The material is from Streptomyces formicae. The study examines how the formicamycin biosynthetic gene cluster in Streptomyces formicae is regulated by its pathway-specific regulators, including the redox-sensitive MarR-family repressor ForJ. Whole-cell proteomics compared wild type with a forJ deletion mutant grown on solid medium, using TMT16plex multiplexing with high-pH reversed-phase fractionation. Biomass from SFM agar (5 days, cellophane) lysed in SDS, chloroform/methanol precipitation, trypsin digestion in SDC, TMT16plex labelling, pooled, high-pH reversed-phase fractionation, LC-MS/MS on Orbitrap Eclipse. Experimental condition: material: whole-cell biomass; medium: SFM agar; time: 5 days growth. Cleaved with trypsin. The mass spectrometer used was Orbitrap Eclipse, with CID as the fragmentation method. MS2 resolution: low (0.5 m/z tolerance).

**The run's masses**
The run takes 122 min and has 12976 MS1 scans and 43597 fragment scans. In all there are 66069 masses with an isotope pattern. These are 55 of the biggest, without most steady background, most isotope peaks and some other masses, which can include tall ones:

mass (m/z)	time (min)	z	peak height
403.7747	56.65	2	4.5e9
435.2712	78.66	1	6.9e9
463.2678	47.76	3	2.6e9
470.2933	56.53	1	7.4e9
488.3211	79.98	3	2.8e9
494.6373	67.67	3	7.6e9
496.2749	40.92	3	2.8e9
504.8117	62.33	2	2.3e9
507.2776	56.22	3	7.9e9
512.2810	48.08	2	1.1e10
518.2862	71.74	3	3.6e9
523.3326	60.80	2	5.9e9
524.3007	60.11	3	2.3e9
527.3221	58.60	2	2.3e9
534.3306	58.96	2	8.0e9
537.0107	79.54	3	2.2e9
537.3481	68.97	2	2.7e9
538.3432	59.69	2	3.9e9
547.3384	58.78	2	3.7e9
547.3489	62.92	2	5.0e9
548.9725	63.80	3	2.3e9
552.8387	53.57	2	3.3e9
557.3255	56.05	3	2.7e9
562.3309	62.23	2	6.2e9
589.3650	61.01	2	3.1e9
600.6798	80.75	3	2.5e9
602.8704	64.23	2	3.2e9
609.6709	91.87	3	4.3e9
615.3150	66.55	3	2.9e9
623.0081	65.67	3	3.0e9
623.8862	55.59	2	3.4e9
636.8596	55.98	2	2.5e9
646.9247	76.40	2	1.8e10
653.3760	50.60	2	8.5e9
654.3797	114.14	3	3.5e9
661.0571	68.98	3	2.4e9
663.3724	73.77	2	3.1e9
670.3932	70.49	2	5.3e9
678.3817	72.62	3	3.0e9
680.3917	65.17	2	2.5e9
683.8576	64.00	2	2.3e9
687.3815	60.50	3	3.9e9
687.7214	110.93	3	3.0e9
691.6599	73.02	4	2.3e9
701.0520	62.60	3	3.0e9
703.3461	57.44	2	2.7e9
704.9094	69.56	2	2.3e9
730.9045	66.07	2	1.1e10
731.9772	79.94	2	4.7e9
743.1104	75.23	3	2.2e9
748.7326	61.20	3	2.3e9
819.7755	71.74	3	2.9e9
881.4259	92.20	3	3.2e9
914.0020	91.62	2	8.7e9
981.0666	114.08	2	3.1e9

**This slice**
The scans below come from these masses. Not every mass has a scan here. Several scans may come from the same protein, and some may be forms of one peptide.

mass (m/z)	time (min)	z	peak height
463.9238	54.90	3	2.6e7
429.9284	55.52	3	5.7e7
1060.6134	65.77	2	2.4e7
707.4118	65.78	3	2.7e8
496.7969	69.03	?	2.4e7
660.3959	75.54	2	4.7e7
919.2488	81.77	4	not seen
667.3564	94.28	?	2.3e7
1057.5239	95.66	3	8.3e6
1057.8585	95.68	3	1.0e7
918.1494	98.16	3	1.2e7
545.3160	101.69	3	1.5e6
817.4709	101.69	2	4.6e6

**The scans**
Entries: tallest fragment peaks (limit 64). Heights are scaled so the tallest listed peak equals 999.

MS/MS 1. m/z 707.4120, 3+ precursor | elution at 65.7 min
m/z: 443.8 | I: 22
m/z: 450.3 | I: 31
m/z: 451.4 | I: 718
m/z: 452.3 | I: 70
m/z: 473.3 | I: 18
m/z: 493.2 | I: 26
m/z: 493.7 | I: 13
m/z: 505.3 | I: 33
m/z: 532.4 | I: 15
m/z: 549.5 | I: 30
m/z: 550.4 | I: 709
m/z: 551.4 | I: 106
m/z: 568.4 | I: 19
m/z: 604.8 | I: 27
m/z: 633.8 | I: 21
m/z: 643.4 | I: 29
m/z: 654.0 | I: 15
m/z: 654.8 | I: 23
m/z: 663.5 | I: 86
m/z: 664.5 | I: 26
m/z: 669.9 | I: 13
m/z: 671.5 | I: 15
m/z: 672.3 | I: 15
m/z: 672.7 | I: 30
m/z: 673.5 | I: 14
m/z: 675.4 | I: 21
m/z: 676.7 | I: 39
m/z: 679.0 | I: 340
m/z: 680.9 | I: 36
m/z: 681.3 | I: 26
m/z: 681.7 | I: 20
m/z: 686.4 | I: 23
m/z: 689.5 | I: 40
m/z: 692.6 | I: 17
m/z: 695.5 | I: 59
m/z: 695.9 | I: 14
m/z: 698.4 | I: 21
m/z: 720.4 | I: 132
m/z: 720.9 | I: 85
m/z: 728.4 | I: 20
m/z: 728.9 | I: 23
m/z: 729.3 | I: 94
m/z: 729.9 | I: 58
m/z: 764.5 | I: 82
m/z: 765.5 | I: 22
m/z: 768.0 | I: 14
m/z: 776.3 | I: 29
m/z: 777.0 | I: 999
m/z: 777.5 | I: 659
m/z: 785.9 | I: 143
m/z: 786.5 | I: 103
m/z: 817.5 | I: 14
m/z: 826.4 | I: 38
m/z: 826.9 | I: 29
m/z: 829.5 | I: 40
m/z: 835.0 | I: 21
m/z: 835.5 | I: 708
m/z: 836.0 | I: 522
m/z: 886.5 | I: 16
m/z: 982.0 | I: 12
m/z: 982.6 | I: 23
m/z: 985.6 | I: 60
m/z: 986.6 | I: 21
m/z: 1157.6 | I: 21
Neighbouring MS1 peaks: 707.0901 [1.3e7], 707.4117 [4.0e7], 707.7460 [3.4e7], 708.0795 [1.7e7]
Explained peaks:
y1: 451.4
y1 iso1: 452.3
b2: 505.3
y2: 550.4
y2 iso1: 551.4
b10^2+: 643.4
y3: 663.5
y3 iso1: 664.5
b11^2+: 679.0
b12-H2O^2+: 720.4
b12^2+: 729.3
y4: 764.5
y4 iso1: 765.5
b13-H2O^2+: 777.0
b13^2+: 785.9
b14-H2O^2+: 826.4
b5: 829.5
y5 or b14^2+: 835.5
b7: 985.6
b7 iso1: 986.6
b9: 1157.6
Putative peptide: [+304.2071]-AEPVQGVGDQATLVK[+304.2071]
Probability correct: 99%
Alternative assignments: none in contention
Source protein: Secreted protein (KY5_4572c, A0A291QCS6)

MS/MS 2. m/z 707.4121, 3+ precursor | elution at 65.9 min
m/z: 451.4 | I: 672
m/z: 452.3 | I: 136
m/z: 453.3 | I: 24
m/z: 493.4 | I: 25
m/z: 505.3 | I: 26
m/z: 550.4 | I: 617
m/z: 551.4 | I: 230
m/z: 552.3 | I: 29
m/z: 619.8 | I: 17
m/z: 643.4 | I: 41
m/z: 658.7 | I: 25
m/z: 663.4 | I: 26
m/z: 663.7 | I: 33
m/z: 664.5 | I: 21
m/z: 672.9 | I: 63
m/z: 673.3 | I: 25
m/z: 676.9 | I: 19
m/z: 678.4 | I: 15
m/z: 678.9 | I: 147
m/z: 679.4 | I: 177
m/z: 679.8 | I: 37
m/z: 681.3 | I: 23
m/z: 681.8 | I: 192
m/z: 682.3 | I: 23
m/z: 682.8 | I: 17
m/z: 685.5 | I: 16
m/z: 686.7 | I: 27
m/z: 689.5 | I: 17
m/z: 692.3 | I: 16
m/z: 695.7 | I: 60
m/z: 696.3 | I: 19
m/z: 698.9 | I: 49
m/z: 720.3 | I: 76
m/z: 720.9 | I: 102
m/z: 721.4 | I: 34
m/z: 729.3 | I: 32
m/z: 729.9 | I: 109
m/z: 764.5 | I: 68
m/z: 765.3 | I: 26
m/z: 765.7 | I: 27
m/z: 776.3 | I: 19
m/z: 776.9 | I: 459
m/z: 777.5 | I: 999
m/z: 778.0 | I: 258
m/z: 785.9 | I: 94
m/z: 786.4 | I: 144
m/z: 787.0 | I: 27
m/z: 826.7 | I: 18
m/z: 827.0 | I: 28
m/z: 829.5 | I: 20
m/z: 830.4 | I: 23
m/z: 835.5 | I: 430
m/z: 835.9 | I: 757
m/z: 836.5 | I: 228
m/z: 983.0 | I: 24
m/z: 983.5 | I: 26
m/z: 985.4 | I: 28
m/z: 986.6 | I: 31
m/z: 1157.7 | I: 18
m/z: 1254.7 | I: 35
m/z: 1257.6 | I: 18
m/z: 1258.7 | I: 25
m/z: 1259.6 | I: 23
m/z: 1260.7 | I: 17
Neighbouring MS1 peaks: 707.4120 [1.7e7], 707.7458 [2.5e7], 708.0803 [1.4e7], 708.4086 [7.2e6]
The same precursor as scan 1 and at about the same time. Recurring here: scan 1's b9, b10^2+, b11^2+, b12^2+, b13^2+, y1, y2 and y4.
Explained peaks:
y1: 451.4
y1 iso1: 452.3
b7^2+: 493.4
b2: 505.3
y2: 550.4
y2 iso1: 551.4
b10^2+: 643.4
b11^2+: 678.9
b12^2+: 729.3
y4: 764.5
b13-H2O^2+: 776.9
b13^2+: 786.4
b5: 829.5
b14^2+: 835.9
b7: 985.4
b9: 1157.7
Putative peptide: [+304.2071]-AEPVQGVGDQATLVK[+304.2071]
Probability correct: 99%
Alternative assignments: none in contention
Source protein: Secreted protein (KY5_4572c, A0A291QCS6)

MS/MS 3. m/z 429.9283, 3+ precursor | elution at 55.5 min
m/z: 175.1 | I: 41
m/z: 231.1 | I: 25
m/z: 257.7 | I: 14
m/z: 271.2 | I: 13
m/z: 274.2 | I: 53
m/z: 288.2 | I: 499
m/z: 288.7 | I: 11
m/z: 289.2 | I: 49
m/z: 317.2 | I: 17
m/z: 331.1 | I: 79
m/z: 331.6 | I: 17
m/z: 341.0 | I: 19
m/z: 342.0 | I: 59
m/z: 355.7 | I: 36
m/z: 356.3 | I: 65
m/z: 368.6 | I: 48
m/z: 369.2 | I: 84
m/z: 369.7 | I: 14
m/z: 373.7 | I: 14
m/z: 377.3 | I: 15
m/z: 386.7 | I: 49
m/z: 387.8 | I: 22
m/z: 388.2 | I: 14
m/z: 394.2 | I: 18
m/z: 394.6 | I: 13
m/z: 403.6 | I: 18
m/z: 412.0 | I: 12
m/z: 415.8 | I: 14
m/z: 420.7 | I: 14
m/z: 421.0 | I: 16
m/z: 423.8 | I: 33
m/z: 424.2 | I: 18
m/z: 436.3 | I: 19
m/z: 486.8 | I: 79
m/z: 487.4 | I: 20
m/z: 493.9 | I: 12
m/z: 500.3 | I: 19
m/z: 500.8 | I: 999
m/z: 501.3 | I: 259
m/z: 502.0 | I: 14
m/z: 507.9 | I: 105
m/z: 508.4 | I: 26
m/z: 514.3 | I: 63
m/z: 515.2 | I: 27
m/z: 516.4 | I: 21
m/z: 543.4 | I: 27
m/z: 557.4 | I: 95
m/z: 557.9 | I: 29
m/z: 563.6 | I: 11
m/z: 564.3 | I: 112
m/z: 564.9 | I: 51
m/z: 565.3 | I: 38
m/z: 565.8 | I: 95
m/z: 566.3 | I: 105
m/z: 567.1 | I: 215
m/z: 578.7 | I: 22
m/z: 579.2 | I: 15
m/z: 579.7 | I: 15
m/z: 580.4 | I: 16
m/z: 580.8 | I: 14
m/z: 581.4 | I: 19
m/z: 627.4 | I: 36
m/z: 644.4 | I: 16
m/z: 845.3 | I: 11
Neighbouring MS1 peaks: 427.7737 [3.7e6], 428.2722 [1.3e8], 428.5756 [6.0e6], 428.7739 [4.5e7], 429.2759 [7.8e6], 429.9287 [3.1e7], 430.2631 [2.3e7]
Explained peaks:
y1: 175.1
b1^2+: 231.1
y2: 288.2
b3^2+: 331.1
b6^2+: 500.8
b7^2+: 557.4
y5: 627.4
Putative peptide: [+304.2071]-RAELPELR
Probability correct: 99%
Alternative assignments: none in contention
Source protein: Long-chain-fatty-acid--CoA ligase (KY5_2677c, A0A291Q882)

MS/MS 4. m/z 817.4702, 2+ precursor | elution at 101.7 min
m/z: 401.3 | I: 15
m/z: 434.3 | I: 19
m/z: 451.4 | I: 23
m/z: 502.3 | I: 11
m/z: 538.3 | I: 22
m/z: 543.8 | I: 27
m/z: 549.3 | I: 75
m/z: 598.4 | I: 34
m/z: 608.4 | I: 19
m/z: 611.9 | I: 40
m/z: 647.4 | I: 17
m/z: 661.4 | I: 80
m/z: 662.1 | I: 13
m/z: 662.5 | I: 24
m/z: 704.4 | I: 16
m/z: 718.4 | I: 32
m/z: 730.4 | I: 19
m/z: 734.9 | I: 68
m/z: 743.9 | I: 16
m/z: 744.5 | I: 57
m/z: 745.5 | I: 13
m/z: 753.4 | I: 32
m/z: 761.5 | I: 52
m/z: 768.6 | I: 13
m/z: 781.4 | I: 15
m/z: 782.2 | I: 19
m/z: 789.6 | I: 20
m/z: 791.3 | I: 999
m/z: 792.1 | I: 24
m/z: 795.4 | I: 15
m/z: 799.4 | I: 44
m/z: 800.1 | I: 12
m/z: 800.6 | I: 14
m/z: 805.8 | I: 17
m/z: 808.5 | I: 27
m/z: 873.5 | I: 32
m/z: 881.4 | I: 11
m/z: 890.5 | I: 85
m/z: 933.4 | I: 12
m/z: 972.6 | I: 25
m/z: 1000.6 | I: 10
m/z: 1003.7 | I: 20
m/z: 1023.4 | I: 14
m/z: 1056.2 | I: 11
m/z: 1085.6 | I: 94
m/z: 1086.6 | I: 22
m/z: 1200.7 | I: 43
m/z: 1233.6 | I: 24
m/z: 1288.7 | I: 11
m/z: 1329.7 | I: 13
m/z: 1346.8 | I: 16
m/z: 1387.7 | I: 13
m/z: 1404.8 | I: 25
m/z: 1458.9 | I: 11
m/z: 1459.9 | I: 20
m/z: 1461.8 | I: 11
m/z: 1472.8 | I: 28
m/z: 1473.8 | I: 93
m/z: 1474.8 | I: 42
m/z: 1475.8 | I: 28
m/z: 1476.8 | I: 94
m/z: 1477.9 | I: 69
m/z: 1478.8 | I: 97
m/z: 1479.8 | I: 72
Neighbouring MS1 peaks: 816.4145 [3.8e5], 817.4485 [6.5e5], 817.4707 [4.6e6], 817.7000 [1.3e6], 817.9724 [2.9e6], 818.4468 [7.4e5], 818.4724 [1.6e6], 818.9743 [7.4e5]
Explained peaks:
y3: 401.3
b2: 549.3
y6: 744.5
y6 iso1: 745.5
b4: 761.5
p-H2O^2+: 808.5
y7: 873.5
b5: 890.5
y8: 972.6
b6: 1003.7
y9: 1085.6
y10: 1200.7
b8: 1233.6
b9: 1346.8
b10: 1459.9
Putative peptide: [+304.2071]-EDLVELTELLR
Probability correct: 99%
Alternative assignments: none in contention
Source protein: Uncharacterized protein (KY5_2807, A0A291Q8L1)

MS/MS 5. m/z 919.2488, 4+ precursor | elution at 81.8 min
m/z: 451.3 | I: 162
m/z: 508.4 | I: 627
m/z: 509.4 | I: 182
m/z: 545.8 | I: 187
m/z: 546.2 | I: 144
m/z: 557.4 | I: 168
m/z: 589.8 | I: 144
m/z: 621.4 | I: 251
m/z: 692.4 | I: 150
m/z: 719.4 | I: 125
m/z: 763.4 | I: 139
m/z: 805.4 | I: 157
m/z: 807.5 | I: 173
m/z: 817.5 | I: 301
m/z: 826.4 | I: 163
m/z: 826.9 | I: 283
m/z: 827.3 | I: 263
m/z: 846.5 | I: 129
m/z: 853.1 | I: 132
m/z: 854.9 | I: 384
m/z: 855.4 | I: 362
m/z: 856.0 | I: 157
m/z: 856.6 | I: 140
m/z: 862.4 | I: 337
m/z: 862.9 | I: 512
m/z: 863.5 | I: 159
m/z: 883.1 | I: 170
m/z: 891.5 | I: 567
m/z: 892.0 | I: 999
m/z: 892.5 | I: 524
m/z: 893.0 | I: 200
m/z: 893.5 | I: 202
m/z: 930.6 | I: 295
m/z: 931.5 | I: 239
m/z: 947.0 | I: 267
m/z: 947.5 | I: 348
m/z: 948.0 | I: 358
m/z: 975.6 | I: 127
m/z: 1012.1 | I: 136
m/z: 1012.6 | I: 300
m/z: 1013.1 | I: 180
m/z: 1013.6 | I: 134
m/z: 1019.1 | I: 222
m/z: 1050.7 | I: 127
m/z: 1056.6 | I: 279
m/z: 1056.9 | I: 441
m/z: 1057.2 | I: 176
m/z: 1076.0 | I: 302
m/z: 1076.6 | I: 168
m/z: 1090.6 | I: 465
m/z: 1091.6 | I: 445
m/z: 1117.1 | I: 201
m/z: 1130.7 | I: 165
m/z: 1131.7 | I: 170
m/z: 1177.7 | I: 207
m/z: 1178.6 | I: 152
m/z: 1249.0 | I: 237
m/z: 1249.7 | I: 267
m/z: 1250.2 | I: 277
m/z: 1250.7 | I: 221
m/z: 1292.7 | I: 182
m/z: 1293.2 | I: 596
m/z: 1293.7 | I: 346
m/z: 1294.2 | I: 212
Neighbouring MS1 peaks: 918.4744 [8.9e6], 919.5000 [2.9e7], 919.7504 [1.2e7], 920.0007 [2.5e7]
Explained peaks:
y1: 451.3
y2: 508.4
y2 iso1: 509.4
y3: 621.4
y5: 807.5
b5: 817.5
b14^2+: 854.9
b6: 930.6
b16^2+: 947.5
b17^2+ or y7-H2O: 975.6
y15^2+: 1012.1
y17^2+: 1076.0
y8: 1090.6
b8: 1130.7
y9: 1177.7
y9 iso1: 1178.6
b19^2+: 1249.7
b20^2+: 1292.7
Putative peptide: [+304.2071]-VENAVITVDYN[+0.9840]GAGLAGDK[+304.2071]SPDAGELGK[+304.2071]
Probability correct: 80%
Alternative assignments: none in contention
Source protein: Secreted protein (KY5_4572c, A0A291QCS6), if the peptide is right

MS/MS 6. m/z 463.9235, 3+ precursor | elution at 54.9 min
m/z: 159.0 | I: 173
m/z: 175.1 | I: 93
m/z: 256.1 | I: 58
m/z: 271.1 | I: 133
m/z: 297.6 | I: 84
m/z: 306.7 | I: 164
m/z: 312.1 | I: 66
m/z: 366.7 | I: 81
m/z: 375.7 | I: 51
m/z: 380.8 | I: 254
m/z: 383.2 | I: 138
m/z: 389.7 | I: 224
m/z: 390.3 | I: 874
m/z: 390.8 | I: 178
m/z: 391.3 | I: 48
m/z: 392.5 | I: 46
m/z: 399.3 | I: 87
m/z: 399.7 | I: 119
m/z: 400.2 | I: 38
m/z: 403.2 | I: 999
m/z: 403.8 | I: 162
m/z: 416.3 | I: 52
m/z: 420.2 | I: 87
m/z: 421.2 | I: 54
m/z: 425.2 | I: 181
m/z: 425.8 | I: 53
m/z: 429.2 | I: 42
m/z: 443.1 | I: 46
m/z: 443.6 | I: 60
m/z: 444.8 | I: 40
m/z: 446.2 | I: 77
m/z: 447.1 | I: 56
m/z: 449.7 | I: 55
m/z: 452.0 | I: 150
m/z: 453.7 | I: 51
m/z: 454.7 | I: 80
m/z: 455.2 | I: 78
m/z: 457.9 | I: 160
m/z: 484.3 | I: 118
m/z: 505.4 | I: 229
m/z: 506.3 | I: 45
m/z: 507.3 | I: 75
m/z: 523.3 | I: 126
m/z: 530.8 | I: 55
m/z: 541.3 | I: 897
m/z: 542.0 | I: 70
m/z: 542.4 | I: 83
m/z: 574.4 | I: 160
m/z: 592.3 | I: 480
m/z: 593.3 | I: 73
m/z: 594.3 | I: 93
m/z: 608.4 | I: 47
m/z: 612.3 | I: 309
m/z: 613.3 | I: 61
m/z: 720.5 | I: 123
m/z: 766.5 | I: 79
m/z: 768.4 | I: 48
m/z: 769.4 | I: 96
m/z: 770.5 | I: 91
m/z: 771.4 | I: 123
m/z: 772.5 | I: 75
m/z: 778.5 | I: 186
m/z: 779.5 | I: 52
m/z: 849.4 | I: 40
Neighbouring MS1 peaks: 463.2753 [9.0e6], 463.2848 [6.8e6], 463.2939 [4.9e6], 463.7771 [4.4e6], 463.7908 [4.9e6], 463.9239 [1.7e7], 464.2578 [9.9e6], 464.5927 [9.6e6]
Explained peaks:
imm(W): 159.0
y1: 175.1
y5^2+: 271.1
y6-H2O^2+: 297.6
y6^2+: 306.7
y2: 312.1
y3: 383.2
y7^2+: 399.7
b5-H2O^2+: 416.3
b5^2+: 425.2
p-H2O^3+: 457.9
y4: 484.3
b2: 505.4
b2 iso1: 506.3
y5-H2O: 523.3
b8-H2O^2+: 530.8
y5: 541.3
b3-H2O: 574.4
b3: 592.3
b3 iso1: 593.3
y6-H2O: 594.3
b9^2+: 608.4
y6: 612.3
y6 iso1: 613.3
b4: 778.5
b4 iso1: 779.5
b5: 849.4
Putative peptide: [+304.2071]-SLSWAGTAHR
Probability correct: 99%
Alternative assignments: none in contention
Source protein: Long-chain-fatty-acid--CoA ligase (KY5_2677c, A0A291Q882)

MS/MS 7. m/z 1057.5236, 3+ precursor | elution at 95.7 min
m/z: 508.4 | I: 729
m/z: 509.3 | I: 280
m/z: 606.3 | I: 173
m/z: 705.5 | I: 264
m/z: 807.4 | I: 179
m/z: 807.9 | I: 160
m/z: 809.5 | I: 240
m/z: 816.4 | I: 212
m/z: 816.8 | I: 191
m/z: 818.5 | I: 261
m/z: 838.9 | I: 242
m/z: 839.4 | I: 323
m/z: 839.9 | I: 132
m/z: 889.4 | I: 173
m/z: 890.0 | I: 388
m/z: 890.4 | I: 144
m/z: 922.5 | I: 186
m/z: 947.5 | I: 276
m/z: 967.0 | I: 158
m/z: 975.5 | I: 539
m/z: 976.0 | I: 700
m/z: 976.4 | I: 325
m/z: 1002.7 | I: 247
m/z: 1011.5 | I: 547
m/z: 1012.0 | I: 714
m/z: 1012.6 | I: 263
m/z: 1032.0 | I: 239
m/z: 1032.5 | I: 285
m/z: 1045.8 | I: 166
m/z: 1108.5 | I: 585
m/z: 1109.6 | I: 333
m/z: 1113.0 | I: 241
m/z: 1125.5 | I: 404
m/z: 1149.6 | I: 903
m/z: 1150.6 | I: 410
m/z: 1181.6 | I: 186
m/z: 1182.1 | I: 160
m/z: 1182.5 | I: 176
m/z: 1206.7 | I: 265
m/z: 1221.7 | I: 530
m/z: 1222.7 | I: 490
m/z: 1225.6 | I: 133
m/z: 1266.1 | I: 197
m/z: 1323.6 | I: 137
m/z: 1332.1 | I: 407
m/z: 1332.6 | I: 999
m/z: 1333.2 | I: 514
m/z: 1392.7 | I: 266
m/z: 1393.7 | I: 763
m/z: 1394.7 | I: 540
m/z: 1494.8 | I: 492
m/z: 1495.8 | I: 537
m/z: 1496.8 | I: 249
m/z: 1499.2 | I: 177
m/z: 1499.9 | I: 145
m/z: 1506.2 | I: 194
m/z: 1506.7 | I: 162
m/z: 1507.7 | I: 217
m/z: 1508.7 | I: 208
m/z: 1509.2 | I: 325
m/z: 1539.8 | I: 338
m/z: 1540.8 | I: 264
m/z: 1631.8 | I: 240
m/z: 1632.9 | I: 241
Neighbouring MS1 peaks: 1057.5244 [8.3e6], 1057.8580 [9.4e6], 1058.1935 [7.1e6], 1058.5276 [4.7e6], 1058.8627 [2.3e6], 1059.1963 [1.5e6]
Explained peaks:
y4: 508.4
y4 iso1: 509.3
b3 or y5-NH3: 606.3
b4: 705.5
y7: 809.5
y15^2+: 816.4
b5: 818.5
b12^2+: 839.4
y8: 922.5
b6: 947.5
b15^2+: 975.5
y18-H2O^2+: 1002.7
y18^2+: 1011.5
b16^2+: 1032.5
y10: 1108.5
y10 iso1: 1109.6
y20^2+: 1113.0
b18^2+: 1125.5
b8: 1149.6
b8 iso1: 1150.6
b19^2+: 1181.6
b9: 1206.7
y11: 1221.7
y11 iso1: 1222.7
b22^2+: 1332.6
b10: 1392.7
y13: 1393.7
y13 iso1: 1394.7
y14: 1494.8
y14 iso1: 1495.8
b25^2+: 1499.2
b11: 1539.8
b11 iso1: 1540.8
y15: 1631.8
y15 iso1: 1632.9
Putative peptide: [+304.2071]-TAEVLESDGWFHTGDIGELSVDGYLR
Probability correct: 99%
Alternative assignments: none in contention
Source protein: Long-chain-fatty-acid--CoA ligase (KY5_2677c, A0A291Q882)

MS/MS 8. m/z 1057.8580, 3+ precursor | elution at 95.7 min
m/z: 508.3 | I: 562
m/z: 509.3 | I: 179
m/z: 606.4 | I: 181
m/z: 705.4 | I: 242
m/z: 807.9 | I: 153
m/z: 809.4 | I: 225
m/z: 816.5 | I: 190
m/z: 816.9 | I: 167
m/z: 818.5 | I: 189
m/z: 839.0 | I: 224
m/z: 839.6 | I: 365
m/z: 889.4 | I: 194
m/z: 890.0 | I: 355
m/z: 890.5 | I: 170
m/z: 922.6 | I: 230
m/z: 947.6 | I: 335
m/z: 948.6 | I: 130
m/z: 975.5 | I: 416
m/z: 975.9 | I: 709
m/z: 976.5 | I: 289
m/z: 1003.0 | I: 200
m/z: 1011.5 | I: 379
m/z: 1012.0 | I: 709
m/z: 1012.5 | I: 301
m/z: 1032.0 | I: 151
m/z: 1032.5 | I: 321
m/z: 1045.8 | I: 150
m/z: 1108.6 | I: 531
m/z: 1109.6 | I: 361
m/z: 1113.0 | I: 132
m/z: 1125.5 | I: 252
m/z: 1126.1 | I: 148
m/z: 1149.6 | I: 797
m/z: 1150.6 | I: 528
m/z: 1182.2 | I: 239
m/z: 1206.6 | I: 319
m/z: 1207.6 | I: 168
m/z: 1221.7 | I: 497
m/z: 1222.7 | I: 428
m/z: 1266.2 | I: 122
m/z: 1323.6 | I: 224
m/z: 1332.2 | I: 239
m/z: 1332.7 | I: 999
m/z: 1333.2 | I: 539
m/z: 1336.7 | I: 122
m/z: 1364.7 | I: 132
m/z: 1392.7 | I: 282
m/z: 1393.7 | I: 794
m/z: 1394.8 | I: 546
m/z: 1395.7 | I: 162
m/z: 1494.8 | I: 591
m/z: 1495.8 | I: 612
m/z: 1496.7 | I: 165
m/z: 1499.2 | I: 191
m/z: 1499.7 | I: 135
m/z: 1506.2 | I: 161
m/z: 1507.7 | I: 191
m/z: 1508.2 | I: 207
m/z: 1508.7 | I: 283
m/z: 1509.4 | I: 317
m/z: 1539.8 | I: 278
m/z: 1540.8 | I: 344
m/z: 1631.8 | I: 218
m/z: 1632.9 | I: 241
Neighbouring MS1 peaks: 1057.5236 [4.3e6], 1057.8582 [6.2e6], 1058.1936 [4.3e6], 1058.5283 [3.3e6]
Explained peaks:
y4: 508.3
y4 iso1: 509.3
b3: 606.4
b4 or y6-NH3: 705.4
y7: 809.4
y15^2+: 816.5
b5: 818.5
b12^2+: 839.0
b13^2+: 889.4
y8: 922.6
b6: 947.6
b6 iso1: 948.6
b15^2+: 975.9
y18^2+: 1012.0
b16^2+: 1032.0
y10: 1108.6
y10 iso1: 1109.6
y20^2+: 1113.0
b18^2+: 1125.5
b8: 1149.6
b8 iso1: 1150.6
b9: 1206.6
b9 iso1: 1207.6
y11: 1221.7
y11 iso1: 1222.7
b22^2+: 1332.2
y12: 1336.7
a10: 1364.7
b10: 1392.7
y13: 1393.7
y13 iso1: 1394.8
y14: 1494.8
y14 iso1: 1495.8
b25^2+: 1499.2
b11: 1539.8
y15: 1631.8
y15 iso1: 1632.9
Putative peptide: [+304.2071]-TAEVLESDGWFHTGDIGELSVDGYLR isolated at M+1
Probability correct: 99%
Alternative assignments: none in contention
Source protein: Long-chain-fatty-acid--CoA ligase (KY5_2677c, A0A291Q882)

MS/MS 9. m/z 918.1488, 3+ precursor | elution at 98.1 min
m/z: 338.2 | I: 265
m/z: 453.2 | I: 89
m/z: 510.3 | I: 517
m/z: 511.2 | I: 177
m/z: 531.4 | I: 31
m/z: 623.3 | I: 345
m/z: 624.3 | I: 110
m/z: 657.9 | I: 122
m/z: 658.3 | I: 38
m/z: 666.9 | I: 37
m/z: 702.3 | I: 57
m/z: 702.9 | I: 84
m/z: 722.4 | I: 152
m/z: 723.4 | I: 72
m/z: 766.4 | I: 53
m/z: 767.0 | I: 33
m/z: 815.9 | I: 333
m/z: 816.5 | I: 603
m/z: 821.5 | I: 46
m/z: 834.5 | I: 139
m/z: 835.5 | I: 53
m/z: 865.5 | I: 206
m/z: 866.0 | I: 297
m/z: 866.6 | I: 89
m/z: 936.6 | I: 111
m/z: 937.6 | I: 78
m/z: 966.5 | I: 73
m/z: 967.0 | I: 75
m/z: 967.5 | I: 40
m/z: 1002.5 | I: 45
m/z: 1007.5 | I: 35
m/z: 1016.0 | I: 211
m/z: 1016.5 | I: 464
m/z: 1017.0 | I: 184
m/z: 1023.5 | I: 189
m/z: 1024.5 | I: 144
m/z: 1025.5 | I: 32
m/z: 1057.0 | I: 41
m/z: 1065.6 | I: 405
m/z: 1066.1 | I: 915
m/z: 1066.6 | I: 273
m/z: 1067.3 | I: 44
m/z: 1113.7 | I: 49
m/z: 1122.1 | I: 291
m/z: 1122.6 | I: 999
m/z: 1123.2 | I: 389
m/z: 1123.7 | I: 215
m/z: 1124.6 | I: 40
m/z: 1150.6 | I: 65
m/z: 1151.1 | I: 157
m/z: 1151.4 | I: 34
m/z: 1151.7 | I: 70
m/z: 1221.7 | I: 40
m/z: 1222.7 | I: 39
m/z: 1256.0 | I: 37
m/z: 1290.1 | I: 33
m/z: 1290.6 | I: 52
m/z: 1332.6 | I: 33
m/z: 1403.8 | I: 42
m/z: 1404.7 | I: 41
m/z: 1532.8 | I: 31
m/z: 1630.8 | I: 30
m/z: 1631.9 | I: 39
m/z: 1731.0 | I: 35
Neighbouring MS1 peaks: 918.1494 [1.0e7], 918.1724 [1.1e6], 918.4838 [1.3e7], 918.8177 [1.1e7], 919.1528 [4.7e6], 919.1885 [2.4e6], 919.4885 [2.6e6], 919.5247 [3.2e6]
Explained peaks:
y2: 338.2
y3: 453.2
y4: 510.3
y4 iso1: 511.2
b2: 531.4
y5: 623.3
y5 iso1: 624.3
b11^2+: 702.9
y6: 722.4
y6 iso1: 723.4
b12^2+: 766.4
b13^2+: 815.9
y7: 821.5
b5: 834.5
b5 iso1: 835.5
b14^2+: 865.5
y8: 936.6
y8 iso1: 937.6
b16^2+: 966.5
b17^2+: 1016.5
y9: 1023.5
y9 iso1: 1024.5
b18^2+: 1065.6
b19^2+: 1122.1
y10: 1122.6
b20^2+: 1151.1
y11: 1221.7
y11 iso1: 1222.7
b10: 1332.6
b11: 1403.8
b11 iso1: 1404.7
b13: 1630.8
Putative peptide: [+304.2071]-LLSDTPQDSAAQVVSDVVIGDYR
Probability correct: 99%
Alternative assignments: none in contention
Source protein: N5-carboxyaminoimidazole ribonucleotide synthase (purK, A0A291Q8W7)

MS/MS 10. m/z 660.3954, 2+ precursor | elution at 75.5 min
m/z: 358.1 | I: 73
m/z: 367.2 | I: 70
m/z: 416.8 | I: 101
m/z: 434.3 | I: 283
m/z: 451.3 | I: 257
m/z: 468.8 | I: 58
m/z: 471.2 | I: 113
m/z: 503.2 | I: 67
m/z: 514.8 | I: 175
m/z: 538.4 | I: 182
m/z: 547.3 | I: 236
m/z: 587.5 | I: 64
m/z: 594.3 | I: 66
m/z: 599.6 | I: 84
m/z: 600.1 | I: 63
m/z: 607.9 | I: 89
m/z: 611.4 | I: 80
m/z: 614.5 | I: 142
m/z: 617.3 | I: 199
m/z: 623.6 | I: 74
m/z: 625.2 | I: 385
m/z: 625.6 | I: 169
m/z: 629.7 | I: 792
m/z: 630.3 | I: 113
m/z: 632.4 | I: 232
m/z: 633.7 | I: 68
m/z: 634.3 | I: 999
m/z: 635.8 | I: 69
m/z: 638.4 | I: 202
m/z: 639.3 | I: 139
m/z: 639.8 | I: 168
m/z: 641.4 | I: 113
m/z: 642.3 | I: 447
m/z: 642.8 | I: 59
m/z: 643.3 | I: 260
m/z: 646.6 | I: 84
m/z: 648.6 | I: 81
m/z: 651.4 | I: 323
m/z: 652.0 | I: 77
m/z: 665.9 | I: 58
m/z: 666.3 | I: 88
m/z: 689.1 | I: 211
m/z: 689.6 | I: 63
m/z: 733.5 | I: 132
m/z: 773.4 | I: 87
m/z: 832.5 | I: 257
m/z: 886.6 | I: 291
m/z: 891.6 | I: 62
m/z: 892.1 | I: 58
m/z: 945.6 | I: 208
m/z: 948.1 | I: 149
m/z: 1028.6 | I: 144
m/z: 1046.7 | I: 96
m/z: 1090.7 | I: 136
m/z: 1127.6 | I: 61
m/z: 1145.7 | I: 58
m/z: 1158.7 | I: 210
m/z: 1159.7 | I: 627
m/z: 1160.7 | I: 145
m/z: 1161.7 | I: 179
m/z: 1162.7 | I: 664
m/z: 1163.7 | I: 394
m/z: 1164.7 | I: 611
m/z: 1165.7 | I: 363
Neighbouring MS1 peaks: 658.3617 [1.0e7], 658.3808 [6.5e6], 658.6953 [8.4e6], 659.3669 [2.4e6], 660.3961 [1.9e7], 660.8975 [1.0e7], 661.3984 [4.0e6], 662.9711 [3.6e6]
Explained peaks:
b1: 434.3
b2: 547.3
y5: 587.5
a3: 634.3
p-H2O^2+: 651.4
b4: 733.5
y7: 773.4
b5: 832.5
y8: 886.6
b6: 945.6
b7-H2O: 1028.6
b7: 1046.7
b8-H2O: 1127.6
b8: 1145.7
Putative peptide: [+304.2071]-EIDAVLTVR
Probability correct: 99%
Alternative assignments: none in contention
Source protein: Uncharacterized protein (KY5_2807, A0A291Q8L1)

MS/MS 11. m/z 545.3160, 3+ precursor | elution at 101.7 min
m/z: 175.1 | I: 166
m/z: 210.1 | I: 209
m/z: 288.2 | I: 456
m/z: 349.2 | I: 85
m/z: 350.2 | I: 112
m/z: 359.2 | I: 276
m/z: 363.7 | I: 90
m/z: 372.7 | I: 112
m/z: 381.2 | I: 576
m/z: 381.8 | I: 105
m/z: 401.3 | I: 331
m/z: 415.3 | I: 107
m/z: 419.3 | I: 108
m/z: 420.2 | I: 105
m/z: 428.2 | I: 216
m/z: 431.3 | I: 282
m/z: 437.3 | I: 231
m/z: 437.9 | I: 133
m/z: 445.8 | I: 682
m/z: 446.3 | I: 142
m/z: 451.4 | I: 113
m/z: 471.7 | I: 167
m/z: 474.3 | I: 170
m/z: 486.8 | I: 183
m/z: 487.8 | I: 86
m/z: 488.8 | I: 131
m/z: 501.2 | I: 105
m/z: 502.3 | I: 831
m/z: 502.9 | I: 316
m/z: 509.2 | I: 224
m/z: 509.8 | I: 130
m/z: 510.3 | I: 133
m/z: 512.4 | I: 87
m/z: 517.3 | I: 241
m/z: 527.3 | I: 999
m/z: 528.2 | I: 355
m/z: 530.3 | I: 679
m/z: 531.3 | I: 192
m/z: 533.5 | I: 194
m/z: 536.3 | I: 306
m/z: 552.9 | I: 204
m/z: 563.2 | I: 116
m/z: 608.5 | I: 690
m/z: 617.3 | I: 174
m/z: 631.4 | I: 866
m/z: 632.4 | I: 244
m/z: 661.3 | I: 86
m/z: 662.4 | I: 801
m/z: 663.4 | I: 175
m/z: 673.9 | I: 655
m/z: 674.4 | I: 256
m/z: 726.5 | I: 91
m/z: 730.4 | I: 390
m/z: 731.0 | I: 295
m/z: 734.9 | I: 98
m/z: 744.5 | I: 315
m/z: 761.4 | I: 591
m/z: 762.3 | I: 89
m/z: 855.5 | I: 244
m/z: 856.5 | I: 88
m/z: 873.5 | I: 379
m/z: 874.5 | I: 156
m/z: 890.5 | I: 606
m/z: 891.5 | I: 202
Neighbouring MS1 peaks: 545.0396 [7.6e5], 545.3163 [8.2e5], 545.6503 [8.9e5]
Same neutral mass as scan 4, in a different charge state and at about the same time. Recurring here: scan 4's b4, b5, y3, y6 and y7.
Explained peaks:
y1: 175.1
y2: 288.2
y6^2+: 372.7
y3: 401.3
b5^2+: 445.8
y8^2+: 486.8
b6^2+: 502.3
y4-H2O: 512.4
y4: 530.3
b7^2+: 552.9
b8-H2O^2+: 608.5
b8^2+: 617.3
y5: 631.4
y5 iso1: 632.4
b3: 662.4
b3 iso1: 663.4
b9^2+: 673.9
b10^2+: 730.4
y6: 744.5
b4: 761.4
b4 iso1: 762.3
y7: 873.5
y7 iso1: 874.5
b5: 890.5
b5 iso1: 891.5
Putative peptide: [+304.2071]-EDLVELTELLR
Probability correct: 99%
Alternative assignments: none in contention
Source protein: Uncharacterized protein (KY5_2807, A0A291Q8L1)

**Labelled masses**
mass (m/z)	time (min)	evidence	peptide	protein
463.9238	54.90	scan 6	[+304.2071]-SLSWAGTAHR	Long-chain-fatty-acid--CoA ligase (A0A291Q882)
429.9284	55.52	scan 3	[+304.2071]-RAELPELR	Long-chain-fatty-acid--CoA ligase (A0A291Q882)
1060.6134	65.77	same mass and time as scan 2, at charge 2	[+304.2071]-AEPVQGVGDQATLVK[+304.2071]	Secreted protein (A0A291QCS6)
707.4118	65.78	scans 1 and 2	[+304.2071]-AEPVQGVGDQATLVK[+304.2071]	Secreted protein (A0A291QCS6)
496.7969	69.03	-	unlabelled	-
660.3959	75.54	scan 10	[+304.2071]-EIDAVLTVR	Uncharacterized protein (A0A291Q8L1)
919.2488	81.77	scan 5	[+304.2071]-VENAVITVDYN[+0.9840]GAGLAGDK[+304.2071]SPDAGELGK[+304.2071] (uncertain)	Secreted protein (A0A291QCS6), if the peptide is right
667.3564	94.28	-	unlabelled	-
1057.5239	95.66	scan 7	[+304.2071]-TAEVLESDGWFHTGDIGELSVDGYLR	Long-chain-fatty-acid--CoA ligase (A0A291Q882)
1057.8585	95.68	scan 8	[+304.2071]-TAEVLESDGWFHTGDIGELSVDGYLR isolated at M+1	Long-chain-fatty-acid--CoA ligase (A0A291Q882)
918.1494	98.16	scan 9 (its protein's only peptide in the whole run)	[+304.2071]-LLSDTPQDSAAQVVSDVVIGDYR	purK (rests on one peptide)
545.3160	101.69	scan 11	[+304.2071]-EDLVELTELLR	Uncharacterized protein (A0A291Q8L1)
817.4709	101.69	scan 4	[+304.2071]-EDLVELTELLR	Uncharacterized protein (A0A291Q8L1)

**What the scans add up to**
- Scans 3, 6, 7 and 8: 3 peptides of Long-chain-fatty-acid--CoA ligase (KY5_2677c, A0A291Q882). These scans cover residues 49-58, 140-147 and 457-482 of its 629 residues.
- Scans 4, 10 and 11: 2 peptides of Uncharacterized protein (KY5_2807, A0A291Q8L1). These scans cover residues 96-106 and 252-260 of its 439 residues.